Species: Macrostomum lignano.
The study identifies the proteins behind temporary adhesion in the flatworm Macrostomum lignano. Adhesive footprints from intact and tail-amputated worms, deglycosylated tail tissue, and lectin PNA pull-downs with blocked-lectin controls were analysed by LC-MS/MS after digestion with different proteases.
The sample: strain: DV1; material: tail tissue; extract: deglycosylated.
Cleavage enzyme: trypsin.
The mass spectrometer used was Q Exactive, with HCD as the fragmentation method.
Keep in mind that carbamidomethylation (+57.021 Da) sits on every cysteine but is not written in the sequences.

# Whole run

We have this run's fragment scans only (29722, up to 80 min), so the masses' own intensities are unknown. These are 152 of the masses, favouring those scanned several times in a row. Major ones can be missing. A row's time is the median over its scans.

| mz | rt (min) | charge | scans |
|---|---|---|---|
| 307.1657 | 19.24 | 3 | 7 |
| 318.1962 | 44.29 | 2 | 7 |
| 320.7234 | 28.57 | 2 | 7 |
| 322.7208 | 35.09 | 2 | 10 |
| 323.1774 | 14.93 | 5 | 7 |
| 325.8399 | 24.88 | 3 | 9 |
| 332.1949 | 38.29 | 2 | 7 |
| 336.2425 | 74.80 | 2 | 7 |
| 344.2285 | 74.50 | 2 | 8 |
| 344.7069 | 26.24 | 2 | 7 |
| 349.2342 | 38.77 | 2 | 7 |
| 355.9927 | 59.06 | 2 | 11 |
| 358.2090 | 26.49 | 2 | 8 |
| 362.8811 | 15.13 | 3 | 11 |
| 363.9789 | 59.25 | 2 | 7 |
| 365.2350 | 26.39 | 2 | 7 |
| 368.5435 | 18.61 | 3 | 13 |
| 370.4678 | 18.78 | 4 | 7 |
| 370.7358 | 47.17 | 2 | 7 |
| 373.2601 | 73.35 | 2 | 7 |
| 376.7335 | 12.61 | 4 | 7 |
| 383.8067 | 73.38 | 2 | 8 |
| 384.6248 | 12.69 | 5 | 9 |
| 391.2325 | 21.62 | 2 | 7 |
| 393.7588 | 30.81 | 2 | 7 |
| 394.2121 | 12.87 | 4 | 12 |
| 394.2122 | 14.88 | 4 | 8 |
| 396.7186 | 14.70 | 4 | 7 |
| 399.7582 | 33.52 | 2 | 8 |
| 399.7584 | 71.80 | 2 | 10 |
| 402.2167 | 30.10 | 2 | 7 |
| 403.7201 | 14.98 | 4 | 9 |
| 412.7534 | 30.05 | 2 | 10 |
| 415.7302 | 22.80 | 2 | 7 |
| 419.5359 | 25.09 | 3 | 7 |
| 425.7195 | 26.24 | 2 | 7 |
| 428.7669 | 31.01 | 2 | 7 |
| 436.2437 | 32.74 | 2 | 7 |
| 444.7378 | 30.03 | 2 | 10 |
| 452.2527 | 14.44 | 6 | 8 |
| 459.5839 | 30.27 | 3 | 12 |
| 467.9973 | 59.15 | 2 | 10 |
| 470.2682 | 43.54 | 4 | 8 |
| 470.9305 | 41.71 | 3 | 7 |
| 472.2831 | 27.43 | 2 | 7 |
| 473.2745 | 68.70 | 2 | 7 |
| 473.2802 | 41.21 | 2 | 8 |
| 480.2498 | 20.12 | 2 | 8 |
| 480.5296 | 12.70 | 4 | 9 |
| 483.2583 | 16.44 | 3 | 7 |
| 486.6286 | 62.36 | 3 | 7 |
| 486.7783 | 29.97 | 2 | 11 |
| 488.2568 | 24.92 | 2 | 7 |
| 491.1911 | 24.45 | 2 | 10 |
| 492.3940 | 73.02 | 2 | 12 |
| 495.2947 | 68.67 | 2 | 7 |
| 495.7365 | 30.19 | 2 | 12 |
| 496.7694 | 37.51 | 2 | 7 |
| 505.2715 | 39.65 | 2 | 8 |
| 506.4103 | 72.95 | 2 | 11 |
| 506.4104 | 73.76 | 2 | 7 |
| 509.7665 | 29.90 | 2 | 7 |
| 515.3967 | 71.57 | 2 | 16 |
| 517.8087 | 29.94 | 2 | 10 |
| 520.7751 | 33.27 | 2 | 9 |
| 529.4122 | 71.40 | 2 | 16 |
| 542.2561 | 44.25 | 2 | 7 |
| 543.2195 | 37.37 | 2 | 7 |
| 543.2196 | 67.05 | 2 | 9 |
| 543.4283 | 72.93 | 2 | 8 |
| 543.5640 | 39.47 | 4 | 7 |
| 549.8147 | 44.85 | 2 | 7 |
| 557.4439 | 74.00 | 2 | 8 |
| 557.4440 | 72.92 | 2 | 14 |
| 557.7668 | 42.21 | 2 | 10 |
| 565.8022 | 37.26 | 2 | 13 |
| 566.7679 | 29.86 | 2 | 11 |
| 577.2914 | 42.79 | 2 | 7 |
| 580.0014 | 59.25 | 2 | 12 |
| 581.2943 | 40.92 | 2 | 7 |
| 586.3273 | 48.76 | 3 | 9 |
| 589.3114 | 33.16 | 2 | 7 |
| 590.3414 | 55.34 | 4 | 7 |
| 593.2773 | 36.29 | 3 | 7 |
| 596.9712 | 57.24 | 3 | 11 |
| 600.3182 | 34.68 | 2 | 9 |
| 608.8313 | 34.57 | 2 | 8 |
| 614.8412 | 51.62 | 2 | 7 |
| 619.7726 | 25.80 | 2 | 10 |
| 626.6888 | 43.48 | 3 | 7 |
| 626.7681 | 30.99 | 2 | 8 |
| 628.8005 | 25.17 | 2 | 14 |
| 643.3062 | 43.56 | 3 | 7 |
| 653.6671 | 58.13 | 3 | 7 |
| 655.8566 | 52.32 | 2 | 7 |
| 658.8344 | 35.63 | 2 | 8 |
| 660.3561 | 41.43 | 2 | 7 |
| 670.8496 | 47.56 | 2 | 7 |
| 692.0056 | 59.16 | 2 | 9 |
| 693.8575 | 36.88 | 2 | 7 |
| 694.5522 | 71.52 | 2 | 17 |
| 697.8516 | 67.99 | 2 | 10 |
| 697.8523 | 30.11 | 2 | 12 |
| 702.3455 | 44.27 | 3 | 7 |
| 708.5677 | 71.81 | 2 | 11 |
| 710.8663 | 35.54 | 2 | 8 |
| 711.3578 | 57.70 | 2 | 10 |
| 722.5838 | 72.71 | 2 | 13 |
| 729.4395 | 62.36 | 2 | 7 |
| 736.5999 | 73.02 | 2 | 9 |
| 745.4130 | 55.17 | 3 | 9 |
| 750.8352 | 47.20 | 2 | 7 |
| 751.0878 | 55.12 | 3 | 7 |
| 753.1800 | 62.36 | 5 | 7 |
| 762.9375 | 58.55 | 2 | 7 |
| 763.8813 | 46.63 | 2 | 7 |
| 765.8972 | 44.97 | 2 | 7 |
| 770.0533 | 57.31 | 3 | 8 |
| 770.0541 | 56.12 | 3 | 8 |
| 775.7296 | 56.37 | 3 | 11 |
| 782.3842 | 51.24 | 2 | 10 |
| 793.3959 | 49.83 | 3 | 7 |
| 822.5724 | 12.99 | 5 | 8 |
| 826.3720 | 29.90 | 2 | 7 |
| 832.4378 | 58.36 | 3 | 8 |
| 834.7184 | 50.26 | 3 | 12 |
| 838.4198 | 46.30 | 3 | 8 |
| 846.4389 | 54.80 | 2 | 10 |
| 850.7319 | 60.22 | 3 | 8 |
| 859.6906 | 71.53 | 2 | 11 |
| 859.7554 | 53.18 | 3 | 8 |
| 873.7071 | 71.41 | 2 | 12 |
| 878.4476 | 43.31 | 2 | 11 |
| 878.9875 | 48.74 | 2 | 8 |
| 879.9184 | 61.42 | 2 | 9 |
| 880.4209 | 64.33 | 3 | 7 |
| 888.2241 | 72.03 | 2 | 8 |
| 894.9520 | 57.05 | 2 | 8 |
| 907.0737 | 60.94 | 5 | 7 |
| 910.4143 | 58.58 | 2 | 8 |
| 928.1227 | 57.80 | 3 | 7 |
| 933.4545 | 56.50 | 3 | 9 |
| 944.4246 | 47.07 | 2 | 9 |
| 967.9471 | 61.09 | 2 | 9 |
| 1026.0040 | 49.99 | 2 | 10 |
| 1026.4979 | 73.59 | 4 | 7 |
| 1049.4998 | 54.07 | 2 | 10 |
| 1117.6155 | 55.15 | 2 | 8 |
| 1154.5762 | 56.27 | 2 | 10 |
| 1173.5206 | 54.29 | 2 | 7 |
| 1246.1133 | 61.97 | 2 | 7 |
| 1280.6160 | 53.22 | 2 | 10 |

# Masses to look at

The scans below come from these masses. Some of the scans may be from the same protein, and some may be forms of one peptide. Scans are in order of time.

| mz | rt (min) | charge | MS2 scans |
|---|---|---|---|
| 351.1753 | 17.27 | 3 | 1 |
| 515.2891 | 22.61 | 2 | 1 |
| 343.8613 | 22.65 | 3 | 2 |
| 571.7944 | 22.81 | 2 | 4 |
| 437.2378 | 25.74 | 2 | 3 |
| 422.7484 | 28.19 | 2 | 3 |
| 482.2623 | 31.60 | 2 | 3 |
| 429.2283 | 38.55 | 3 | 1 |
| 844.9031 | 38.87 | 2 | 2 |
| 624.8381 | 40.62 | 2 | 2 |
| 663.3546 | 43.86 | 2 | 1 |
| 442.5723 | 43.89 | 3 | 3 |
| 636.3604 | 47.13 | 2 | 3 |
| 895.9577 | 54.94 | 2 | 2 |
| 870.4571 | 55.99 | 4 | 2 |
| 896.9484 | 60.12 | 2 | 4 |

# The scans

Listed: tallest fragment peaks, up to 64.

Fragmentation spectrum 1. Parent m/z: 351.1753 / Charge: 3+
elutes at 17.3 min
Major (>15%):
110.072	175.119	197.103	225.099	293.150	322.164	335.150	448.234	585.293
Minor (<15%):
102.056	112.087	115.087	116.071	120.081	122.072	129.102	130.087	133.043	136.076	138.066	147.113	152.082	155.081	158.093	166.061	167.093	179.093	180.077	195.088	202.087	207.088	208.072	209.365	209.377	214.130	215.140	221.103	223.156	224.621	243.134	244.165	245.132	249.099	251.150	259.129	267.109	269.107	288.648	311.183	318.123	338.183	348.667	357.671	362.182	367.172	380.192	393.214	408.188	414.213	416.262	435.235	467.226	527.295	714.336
Rank 1: SHLEHLCR
Probability correct: 99%
Alternatives: nothing close
Matched peaks:
102.06,E immonium
110.07,H immonium
112.09,R-17 immonium
133.04,C(cam) immonium
158.09,y(1)-17
175.12,y(1)
197.10,a(2)
207.09,b(2)-18
215.14,internal-LE-28
223.16,internal-HL-28
224.62,y(3)^2
225.10,b(2)
243.13,internal-LE
249.10,internal-EH-18
251.15,internal-HL
267.11,internal-EH
293.15,y(4)^2
318.12,y(2)-17
322.16,y(7)^3
335.15,y(2)
338.18,b(3)
348.67,y(5)-18^2
357.67,y(5)^2
362.18,internal-HLE-18
380.19,internal-HLE
414.21,y(6)^2
448.23,y(3)
467.23,b(4)
585.29,y(4)
714.34,y(5)

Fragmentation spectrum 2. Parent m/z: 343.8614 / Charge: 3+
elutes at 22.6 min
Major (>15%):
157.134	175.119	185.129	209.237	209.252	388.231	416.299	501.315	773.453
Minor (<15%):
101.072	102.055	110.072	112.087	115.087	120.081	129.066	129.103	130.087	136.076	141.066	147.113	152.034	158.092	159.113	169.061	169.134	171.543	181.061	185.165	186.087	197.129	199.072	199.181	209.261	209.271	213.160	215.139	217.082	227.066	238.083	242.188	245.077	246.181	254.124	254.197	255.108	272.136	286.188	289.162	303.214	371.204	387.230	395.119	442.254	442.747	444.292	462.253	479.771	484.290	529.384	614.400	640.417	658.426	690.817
Rank 1: AGQDELLKR
Probability correct: 99%
Alternatives: nothing close
Matched peaks:
101.07,a(2)
102.06,E immonium
112.09,R-17 immonium
129.07,b(2)
158.09,y(1)-17
175.12,y(1)
286.19,y(2)-17
303.21,y(2)
387.23,y(6)^2
416.30,y(3)
442.25,y(7)-18^2
442.75,y(7)-17^2
479.77,y(8)^2
529.38,y(4)
640.42,y(5)-18
658.43,y(5)
773.45,y(6)

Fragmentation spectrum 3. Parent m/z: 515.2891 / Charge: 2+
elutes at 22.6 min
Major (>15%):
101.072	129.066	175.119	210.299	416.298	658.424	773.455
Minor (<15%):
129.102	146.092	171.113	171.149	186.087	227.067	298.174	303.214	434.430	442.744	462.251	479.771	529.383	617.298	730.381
The same neutral mass as scan 2, at another charge and at about the same time. Recurring here: scan 2's b(2), y(1), y(2), y(3), y(4), y(5), y(6) and y(8)^2.
Rank 1: AGQDELLKR
Probability correct: 99%
Alternatives: nothing close
Matched peaks:
101.07,a(2)
129.07,b(2)
175.12,y(1)
186.09,internal-GQ
303.21,y(2)
416.30,y(3)
442.74,y(7)-17^2
479.77,y(8)^2
529.38,y(4)
658.42,y(5)
773.46,y(6)

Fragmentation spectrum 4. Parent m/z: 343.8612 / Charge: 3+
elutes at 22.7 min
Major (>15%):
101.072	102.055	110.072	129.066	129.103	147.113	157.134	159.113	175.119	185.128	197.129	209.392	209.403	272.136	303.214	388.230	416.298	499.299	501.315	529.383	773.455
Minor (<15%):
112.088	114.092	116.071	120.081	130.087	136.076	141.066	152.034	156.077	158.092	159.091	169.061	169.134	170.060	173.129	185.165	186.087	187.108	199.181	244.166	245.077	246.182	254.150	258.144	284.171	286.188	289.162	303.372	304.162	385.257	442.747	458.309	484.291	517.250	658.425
The same precursor as scan 2 and at about the same time. The peaks in common include scan 2's b(2), y(1), y(2), y(3), y(4), y(5) and y(6).
Rank 1: AGQDELLKR
Probability correct: 99%
Alternatives: nothing close
Matched peaks:
101.07,a(2)
102.06,E immonium
112.09,R-17 immonium
129.07,b(2)
158.09,y(1)-17
175.12,y(1)
286.19,y(2)-17
303.21,y(2)
416.30,y(3)
442.75,y(7)-17^2
529.38,y(4)
658.43,y(5)
773.46,y(6)

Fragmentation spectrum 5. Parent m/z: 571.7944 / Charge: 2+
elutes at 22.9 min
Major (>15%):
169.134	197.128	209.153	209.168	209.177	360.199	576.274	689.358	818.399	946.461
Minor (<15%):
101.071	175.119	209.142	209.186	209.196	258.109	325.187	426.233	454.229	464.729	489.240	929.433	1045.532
Rank 1: unidentified

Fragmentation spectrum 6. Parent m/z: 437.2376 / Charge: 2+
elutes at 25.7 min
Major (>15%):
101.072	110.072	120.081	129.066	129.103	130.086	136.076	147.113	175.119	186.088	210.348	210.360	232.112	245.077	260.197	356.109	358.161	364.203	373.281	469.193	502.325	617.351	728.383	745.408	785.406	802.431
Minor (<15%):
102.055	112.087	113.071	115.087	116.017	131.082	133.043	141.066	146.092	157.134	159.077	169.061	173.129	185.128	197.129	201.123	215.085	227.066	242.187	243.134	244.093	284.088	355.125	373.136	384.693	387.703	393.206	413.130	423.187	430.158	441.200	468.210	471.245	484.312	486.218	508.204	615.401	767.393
Compared with scan 4, the neutral mass is about 156.10 Da lighter. Recurring here: scan 4's b(2). Moved by the same mass: scan 4's y(2) to 147.11 (y(1) here), y(3) to 260.20 (y(2) here), y(4) to 373.28 (y(3) here), y(5) to 502.33 (y(4) here), y(6) to 617.35 (y(5) here).
Rank 1: AGQDELLK
Probability correct: 99%
Alternatives: nothing close
Matched peaks:
101.07,a(2)
102.06,E immonium
129.07,b(2)
129.10,y(1)-18
130.09,y(1)-17
147.11,y(1)
186.09,internal-GQ
227.07,internal-DE-18
242.19,y(2)-18
243.13,internal-EL
244.09,internal-QD
245.08,internal-DE
260.20,y(2)
355.13,b(4)-17
358.16,internal-DEL
364.20,y(6)-18^2
373.14,internal-QDE
373.28,y(3)
393.21,y(7)-17^2
430.16,internal-GQDE
471.25,internal-DELL
484.31,y(4)-18
486.22,internal-QDEL
502.33,y(4)
617.35,y(5)
728.38,y(6)-17
745.41,y(6)
785.41,y(7)-17
802.43,y(7)

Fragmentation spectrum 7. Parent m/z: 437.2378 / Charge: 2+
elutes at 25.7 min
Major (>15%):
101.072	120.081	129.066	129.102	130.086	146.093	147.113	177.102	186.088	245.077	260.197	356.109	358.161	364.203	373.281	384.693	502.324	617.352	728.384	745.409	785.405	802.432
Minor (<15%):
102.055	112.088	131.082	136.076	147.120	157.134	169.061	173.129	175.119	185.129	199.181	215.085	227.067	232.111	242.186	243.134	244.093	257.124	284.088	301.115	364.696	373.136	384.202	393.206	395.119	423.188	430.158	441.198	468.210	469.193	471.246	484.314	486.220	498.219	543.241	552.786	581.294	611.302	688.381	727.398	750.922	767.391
The same precursor as scan 6 and at about the same time. Shared peaks include scan 6's b(2), y(1), y(2), y(3), y(4), y(5), y(6) and y(7).
Rank 1: AGQDELLK
Probability correct: 99%
Alternatives: nothing close
Matched peaks:
101.07,a(2)
102.06,E immonium
129.07,b(2)
129.10,y(1)-18
130.09,y(1)-17
147.11,y(1)
186.09,internal-GQ
227.07,internal-DE-18
242.19,y(2)-18
243.13,internal-EL
244.09,internal-QD
245.08,internal-DE
257.12,b(3)
260.20,y(2)
301.12,internal-GQD
358.16,internal-DEL
364.20,y(6)-18^2
364.70,y(6)-17^2
373.14,internal-QDE
373.28,y(3)
393.21,y(7)-17^2
430.16,internal-GQDE
471.25,internal-DELL
484.31,y(4)-18
486.22,internal-QDEL
502.32,y(4)
617.35,y(5)
727.40,y(6)-18
728.38,y(6)-17
745.41,y(6)
785.41,y(7)-17
802.43,y(7)

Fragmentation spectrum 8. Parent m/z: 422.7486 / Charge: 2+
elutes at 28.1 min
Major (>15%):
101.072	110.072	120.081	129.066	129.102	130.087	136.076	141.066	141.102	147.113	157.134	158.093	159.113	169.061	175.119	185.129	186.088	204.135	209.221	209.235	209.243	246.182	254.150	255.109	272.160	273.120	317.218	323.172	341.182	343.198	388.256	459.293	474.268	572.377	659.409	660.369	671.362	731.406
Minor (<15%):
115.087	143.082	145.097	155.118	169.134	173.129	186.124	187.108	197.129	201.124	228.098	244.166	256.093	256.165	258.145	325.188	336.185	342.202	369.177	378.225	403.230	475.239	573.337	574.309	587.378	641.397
Rank 1: ANSLAALGK
Probability correct: 99%
Alternatives: nothing close
Matched peaks:
129.10,y(1)-18
130.09,y(1)-17
147.11,y(1)
158.09,a(2)
169.06,b(2)-17
186.09,b(2)
186.12,y(2)-18
187.11,y(2)-17
204.14,y(2)
254.15,internal-SLA-18
255.11,b(3)-18
256.09,b(3)-17
256.17,internal-LAA
272.16,internal-SLA
273.12,b(3)
317.22,y(3)
343.20,internal-SLAA
369.18,b(4)-17
378.23,y(8)-18^2
388.26,y(4)
459.29,y(5)
572.38,y(6)
641.40,y(7)-18
659.41,y(7)

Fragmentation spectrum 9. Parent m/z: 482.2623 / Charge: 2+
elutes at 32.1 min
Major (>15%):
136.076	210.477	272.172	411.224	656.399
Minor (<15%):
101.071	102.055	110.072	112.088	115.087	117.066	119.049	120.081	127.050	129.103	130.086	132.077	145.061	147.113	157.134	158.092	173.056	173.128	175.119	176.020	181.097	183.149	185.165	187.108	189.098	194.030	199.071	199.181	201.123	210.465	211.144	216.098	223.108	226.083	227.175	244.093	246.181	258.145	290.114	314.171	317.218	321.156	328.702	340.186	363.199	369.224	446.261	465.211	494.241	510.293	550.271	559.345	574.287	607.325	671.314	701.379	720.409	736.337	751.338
Rank 1: GSYPLEAVK
Probability correct: 99%
Alternatives: nothing close
Matched peaks:
102.06,E immonium
117.07,a(2)
127.05,b(2)-18
129.10,y(1)-18
130.09,y(1)-17
136.08,Y immonium
145.06,b(2)
147.11,y(1)
246.18,y(2)
290.11,b(3)-18
314.17,internal-LEA
317.22,y(3)
328.70,y(6)^2
340.19,internal-PLE
411.22,internal-PLEA
446.26,y(4)
510.29,internal-PLEAV
559.35,y(5)
656.40,y(6)

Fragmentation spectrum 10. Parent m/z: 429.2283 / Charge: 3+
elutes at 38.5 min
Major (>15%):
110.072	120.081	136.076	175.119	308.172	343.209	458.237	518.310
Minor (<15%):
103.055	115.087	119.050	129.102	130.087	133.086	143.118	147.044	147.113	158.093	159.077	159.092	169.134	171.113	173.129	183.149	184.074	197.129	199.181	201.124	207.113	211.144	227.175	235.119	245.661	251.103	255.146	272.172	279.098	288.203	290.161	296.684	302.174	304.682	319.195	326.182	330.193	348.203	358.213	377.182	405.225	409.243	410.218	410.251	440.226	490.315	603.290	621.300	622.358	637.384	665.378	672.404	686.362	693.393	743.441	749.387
Rank 1: GLHPLFYDAPR
Probability correct: 99%
Alternatives: nothing close
Matched peaks:
110.07,H immonium
120.08,F immonium
136.08,Y immonium
143.12,a(2)
158.09,y(1)-17
171.11,b(2)
175.12,y(1)
183.15,internal-PL-28
211.14,internal-PL
235.12,internal-HP
251.10,internal-YD-28
255.15,y(2)-17
272.17,y(2)
279.10,internal-YD
290.16,b(3)-18
308.17,b(3)
326.18,y(3)-17
343.21,y(3)
348.20,internal-LHP
358.21,internal-PLF
405.23,b(4)
410.22,y(10)^3
440.23,y(4)-18
458.24,y(4)
490.32,a(5)
518.31,b(5)
603.29,y(5)-18
621.30,y(5)
637.38,a(6)
665.38,b(6)

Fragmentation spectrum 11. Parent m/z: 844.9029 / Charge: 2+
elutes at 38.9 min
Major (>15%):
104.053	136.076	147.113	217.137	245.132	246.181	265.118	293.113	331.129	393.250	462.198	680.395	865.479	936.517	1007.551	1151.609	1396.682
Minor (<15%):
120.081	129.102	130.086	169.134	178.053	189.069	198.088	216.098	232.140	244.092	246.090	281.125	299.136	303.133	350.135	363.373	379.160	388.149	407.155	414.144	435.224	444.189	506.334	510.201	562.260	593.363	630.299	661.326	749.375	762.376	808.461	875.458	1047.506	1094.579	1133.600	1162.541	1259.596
Rank 1: YEGGMGSAAGQSSLFVK
Probability correct: 99%
Alternatives: nothing close
Matched peaks:
104.05,M immonium
120.08,F immonium
129.10,y(1)-18
130.09,y(1)-17
136.08,Y immonium
147.11,y(1)
189.07,internal-GM
198.09,internal-QS-18
216.10,internal-QS
244.09,internal-EGG
246.09,internal-GGM
246.18,y(2)
265.12,a(2)
293.11,b(2)
303.13,internal-QSS
350.14,b(3)
379.16,a(4)
393.25,y(3)
407.16,b(4)
435.22,internal-SSLF
506.33,y(4)
593.36,y(5)
661.33,y(14)-18^2
680.40,y(6)
808.46,y(7)
865.48,y(8)
936.52,y(9)
1007.55,y(10)
1094.58,y(11)
1133.60,y(12)-18
1151.61,y(12)
1396.68,y(15)
Further peaks fit a co-eluting peptide: LMVSPDGDLTVTNDGR/2 at m/z 845.41, with y(2) 232.14, b(2) 245.13, y(5) 562.26, y(7) 762.38, y(8) 875.46, y(10) 1047.51, y(11) 1162.54

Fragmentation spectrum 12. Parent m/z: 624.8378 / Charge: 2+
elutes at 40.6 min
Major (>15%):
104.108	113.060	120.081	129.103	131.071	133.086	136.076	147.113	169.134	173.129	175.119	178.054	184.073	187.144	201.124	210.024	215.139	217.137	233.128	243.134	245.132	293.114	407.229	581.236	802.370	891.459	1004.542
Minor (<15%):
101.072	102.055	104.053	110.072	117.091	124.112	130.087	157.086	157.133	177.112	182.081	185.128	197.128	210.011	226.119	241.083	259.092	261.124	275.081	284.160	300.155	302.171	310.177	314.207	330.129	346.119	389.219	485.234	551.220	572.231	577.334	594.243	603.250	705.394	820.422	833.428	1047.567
Rank 1: LMLADQGIPYK
Probability correct: 99%
Alternatives: nothing close
Matched peaks:
101.07,Q immonium
104.05,M immonium
129.10,y(1)-18
130.09,y(1)-17
136.08,Y immonium
147.11,y(1)
217.14,a(2)
245.13,b(2)
300.16,internal-LAD
310.18,y(2)
389.22,y(3)-18
407.23,y(3)
577.33,y(5)
705.39,y(6)
820.42,y(7)
891.46,y(8)
1004.54,y(9)

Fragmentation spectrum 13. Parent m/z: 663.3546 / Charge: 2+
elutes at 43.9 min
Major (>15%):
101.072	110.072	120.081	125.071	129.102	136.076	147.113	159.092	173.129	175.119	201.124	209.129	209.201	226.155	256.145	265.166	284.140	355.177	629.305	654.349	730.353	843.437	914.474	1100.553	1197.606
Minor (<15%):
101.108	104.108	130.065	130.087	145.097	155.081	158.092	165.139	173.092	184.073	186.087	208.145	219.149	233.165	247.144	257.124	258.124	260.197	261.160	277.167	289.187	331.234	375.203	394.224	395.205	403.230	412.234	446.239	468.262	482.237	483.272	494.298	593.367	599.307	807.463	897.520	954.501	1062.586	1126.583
Rank 1: KPWALTFSYGR
Probability correct: 99%
Alternatives: nothing close
Matched peaks:
101.11,a(1)
120.08,F immonium
136.08,Y immonium
158.09,y(1)-17
159.09,W immonium
175.12,y(1)
208.15,b(2)-18
209.13,b(2)-17
226.16,b(2)
256.15,internal-PW-28
258.12,internal-WA
284.14,internal-PW
355.18,internal-PWA
394.22,b(3)-18
395.21,y(3)
412.23,b(3)
468.26,internal-PWAL
482.24,y(4)
483.27,b(4)
599.31,y(10)^2
629.31,y(5)
654.35,precursor-18^2
730.35,y(6)
843.44,y(7)
914.47,y(8)
1100.55,y(9)
1197.61,y(10)
Further peaks fit a co-eluting peptide: TVTAM[Oxidation]DVVYALK/2 at m/z 663.85, with y(1) 147.11, b(2) 201.12, y(2) 260.20, y(3) 331.23, y(4) 494.30, y(5) 593.37, y(7) 807.46, y(8) 954.50, y(10) 1126.58

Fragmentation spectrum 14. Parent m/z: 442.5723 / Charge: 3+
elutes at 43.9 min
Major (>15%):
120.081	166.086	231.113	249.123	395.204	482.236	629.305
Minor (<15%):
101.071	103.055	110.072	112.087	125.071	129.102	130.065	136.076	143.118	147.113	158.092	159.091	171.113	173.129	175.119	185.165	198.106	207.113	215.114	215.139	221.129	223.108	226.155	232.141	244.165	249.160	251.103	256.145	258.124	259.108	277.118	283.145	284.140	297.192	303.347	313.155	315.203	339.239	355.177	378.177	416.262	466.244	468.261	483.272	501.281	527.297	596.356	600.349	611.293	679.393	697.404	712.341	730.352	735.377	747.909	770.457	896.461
Same neutral mass as scan 13, in a different charge state and at about the same time. Recurring here: scan 13's b(2), b(4), y(1), y(3), y(4), y(5) and y(6).
Rank 1: KPWALTFSYGR
Probability correct: 99%
Alternatives: nothing close
Matched peaks:
112.09,R-17 immonium
120.08,F immonium
136.08,Y immonium
158.09,y(1)-17
159.09,W immonium
175.12,y(1)
198.11,y(3)^2
215.11,y(2)-17
215.14,internal-LT
221.13,internal-TF-28
223.11,internal-SY-28
226.16,b(2)
231.11,internal-TF-18
232.14,y(2)
249.12,internal-TF
251.10,internal-SY
256.15,internal-PW-28
258.12,internal-WA
284.14,internal-PW
355.18,internal-PWA
378.18,y(3)-17
395.20,y(3)
466.24,b(4)-17
468.26,internal-PWAL
482.24,y(4)
483.27,b(4)
596.36,b(5)
611.29,y(5)-18
629.31,y(5)
679.39,b(6)-18
697.40,b(6)
712.34,y(6)-18
730.35,y(6)
896.46,y(8)-18

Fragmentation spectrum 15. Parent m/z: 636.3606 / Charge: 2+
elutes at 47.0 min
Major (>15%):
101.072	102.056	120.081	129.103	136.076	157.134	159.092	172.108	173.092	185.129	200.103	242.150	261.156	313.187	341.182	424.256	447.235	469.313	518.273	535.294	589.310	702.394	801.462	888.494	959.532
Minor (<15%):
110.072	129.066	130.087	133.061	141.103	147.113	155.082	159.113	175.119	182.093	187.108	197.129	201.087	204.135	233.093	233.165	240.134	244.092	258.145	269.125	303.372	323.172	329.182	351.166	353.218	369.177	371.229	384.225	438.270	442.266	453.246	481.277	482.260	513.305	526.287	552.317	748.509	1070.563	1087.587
Rank 1: ALQASVLAAWGGK
Probability correct: 99%
Alternatives: nothing close
Matched peaks:
101.07,Q immonium
129.10,y(1)-18
130.09,y(1)-17
147.11,y(1)
157.13,a(2)
159.09,W immonium
172.11,internal-QA-28
185.13,b(2)
187.11,y(2)-17
200.10,internal-QA
204.14,y(2)
240.13,internal-ASV-18
242.15,internal-LQ
258.15,internal-ASV
261.16,y(3)
313.19,b(3)
371.23,internal-ASVL
384.23,b(4)
447.24,y(4)
453.25,b(5)-18
518.27,y(5)
535.29,y(11)-18^2
552.32,b(6)-18
589.31,y(6)
702.39,y(7)
801.46,y(8)
888.49,y(9)
959.53,y(10)
1070.56,y(11)-17
1087.59,y(11)

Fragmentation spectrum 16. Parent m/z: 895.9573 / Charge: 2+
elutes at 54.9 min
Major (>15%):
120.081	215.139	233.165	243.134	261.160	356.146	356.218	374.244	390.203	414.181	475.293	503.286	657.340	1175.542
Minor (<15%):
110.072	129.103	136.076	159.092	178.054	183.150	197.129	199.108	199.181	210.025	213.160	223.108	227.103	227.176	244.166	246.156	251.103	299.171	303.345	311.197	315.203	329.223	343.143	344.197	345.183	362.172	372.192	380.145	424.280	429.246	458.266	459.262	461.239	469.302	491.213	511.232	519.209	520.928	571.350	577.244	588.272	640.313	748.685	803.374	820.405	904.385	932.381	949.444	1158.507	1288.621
Rank 1: LELFLPEEYPMNAPK
Probability correct: 99%
Alternatives: nothing close
Matched peaks:
120.08,F immonium
129.10,y(1)-18
136.08,Y immonium
199.11,internal-PE-28
215.14,a(2)
227.10,internal-PE
233.17,internal-LF-28
243.13,b(2)
244.17,y(2)
261.16,internal-LF
315.20,y(3)
343.14,internal-PMN
356.15,internal-PEE
356.22,b(3)
372.19,internal-ELF-18
374.24,internal-LFL
390.20,internal-ELF
414.18,internal-PMNA
429.25,y(4)
475.29,a(4)
503.29,b(4)
511.23,internal-PMNAP
519.21,internal-PEEY
588.27,y(10)^2
640.31,y(6)-17
657.34,y(6)
803.37,y(7)-17
820.41,y(7)
949.44,y(8)
1158.51,y(10)-17
1175.54,y(10)
1288.62,y(11)

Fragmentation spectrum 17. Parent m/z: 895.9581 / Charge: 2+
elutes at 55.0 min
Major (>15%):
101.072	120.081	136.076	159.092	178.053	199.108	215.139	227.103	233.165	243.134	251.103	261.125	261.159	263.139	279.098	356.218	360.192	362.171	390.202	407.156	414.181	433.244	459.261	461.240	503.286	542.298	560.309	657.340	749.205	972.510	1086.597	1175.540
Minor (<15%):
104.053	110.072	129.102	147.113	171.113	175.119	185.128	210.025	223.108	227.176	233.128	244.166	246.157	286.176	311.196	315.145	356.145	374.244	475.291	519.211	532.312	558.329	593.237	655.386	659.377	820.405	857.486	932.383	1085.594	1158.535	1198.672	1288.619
Same precursor as scan 16 and at about the same time. The peaks in common include that scan's b(2), b(3), b(4), y(2), y(6), y(7), y(10) and y(11).
Rank 1: LELFLPEEYPMNAPK
Probability correct: 99%
Alternatives: nothing close
Matched peaks:
104.05,M immonium
120.08,F immonium
129.10,y(1)-18
136.08,Y immonium
147.11,y(1)
215.14,a(2)
243.13,b(2)
244.17,y(2)
356.15,internal-PEE
356.22,b(3)
374.24,internal-LFL
390.20,internal-ELF
414.18,internal-PMNA
475.29,a(4)
503.29,b(4)
519.21,internal-PEEY
657.34,y(6)
820.41,y(7)
1175.54,y(10)
1288.62,y(11)

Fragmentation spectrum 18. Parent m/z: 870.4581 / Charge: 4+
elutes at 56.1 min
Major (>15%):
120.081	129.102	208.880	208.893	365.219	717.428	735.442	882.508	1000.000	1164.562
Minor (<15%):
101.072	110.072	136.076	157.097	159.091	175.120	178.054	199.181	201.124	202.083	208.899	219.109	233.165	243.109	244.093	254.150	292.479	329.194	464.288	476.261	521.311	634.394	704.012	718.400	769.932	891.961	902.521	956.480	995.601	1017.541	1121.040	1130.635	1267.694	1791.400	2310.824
Rank 1: GVPPAVVGITFLSGGQSEEDATVHLDAINKFPGR
Probability correct: 99%
Alternatives: nothing close
Matched peaks:
101.07,Q immonium
110.07,H immonium
120.08,F immonium
129.10,a(2)
157.10,b(2)
175.12,y(1)
201.12,internal-LS
202.08,internal-SGG
243.11,internal-GGQ
254.15,b(3)
329.19,y(3)
365.22,internal-VPPA
464.29,internal-PPAVV
476.26,y(4)
521.31,b(6)
718.40,y(6)
769.93,y(14)^2
891.96,y(16)^2
902.52,y(8)
956.48,y(17)^2
1000.00,y(18)^2
1017.54,y(9)
1121.04,y(21)^2
1130.64,y(10)
1164.56,y(22)^2
1267.69,y(11)

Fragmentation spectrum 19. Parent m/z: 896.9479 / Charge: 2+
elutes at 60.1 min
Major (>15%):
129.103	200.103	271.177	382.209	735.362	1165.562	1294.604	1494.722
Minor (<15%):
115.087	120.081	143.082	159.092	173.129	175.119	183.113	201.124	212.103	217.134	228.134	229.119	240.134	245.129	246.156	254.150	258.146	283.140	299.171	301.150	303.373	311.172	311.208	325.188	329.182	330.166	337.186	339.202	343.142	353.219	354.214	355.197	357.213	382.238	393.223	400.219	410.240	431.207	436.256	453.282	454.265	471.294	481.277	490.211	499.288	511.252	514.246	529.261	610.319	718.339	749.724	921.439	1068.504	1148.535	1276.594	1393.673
Rank 1: AAGVTVEPFWPNMFAR
Probability correct: 99%
Alternatives: nothing close
Matched peaks:
115.09,a(2)
120.08,F immonium
143.08,b(2)
159.09,W immonium
173.13,internal-VT-28
175.12,y(1)
183.11,internal-VT-18
200.10,b(3)
201.12,internal-VT
212.10,internal-PN
217.13,internal-PF-28
228.13,internal-AGV
229.12,internal-VE
240.13,internal-GVT-18
245.13,internal-PF
246.16,y(2)
258.15,internal-GVT
271.18,a(4)
299.17,b(4)
329.18,internal-AGVT
330.17,internal-TVE
343.14,internal-PNM
357.21,internal-GVTV
382.21,b(5)-18
393.22,y(3)
400.22,b(5)
431.21,internal-PFW
471.29,a(6)
481.28,b(6)-18
490.21,internal-PNMF
499.29,b(6)
610.32,b(7)-18
718.34,y(6)-17
735.36,y(6)
921.44,y(7)
1068.50,y(8)
1148.54,y(9)-17
1165.56,y(9)
1276.59,y(10)-18
1294.60,y(10)
1393.67,y(11)
1494.72,y(12)

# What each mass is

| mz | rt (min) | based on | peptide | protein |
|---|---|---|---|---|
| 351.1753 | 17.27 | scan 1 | SHLEHLCR | Pyruvate kinase (A0A267F274) |
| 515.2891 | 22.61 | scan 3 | AGQDELLKR | Fructose-bisphosphate aldolase (A0A1I8GQU2) |
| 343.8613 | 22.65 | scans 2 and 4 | AGQDELLKR | Fructose-bisphosphate aldolase (A0A1I8GQU2) |
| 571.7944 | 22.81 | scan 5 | unknown | - |
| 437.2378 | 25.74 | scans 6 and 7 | AGQDELLK | Fructose-bisphosphate aldolase (A0A1I8GQU2) |
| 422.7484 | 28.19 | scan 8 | ANSLAALGK | Fructose-bisphosphate aldolase (A0A1I8GQU2) |
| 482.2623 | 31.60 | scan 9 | GSYPLEAVK | Pyruvate kinase (A0A267F274) |
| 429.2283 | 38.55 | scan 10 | GLHPLFYDAPR | Pyruvate kinase (A0A267F274) |
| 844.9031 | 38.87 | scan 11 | YEGGMGSAAGQSSLFVK | Fructose-bisphosphate aldolase (A0A1I8GQU2) |
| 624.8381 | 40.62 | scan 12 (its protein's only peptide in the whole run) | LMLADQGIPYK | glutathione transferase (A0A267E7C0) (rests on one peptide) |
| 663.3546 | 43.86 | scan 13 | KPWALTFSYGR | Fructose-bisphosphate aldolase (A0A1I8GQU2) |
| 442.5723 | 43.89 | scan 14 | KPWALTFSYGR | Fructose-bisphosphate aldolase (A0A1I8GQU2) |
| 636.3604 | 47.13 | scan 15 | ALQASVLAAWGGK | Fructose-bisphosphate aldolase (A0A1I8GQU2) |
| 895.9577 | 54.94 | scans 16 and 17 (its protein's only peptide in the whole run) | LELFLPEEYPMNAPK | UBC core domain-containing protein (A0A267H8G1) (rests on one peptide) |
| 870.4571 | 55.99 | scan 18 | GVPPAVVGITFLSGGQSEEDATVHLDAINKFPGR | Fructose-bisphosphate aldolase (A0A1I8GQU2) |
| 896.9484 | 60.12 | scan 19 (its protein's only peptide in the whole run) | AAGVTVEPFWPNMFAR | Large ribosomal subunit protein P1 (A0A1I8IGI2) (rests on one peptide) |

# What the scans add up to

- Scans 1, 9 and 10: 3 peptides of Pyruvate kinase (BOX15_Mlig009984g1, A0A267F274). These scans cover residues 29-36, 369-377 and 469-479 of its 550 residues.
- Scans 2, 3, 4, 6, 7, 8, 11, 13, 14, 15 and 18: 7 peptides of Fructose-bisphosphate aldolase (A0A1I8GQU2). These scans cover residues 260-317, 323-331 and 334-359 of its 363 residues.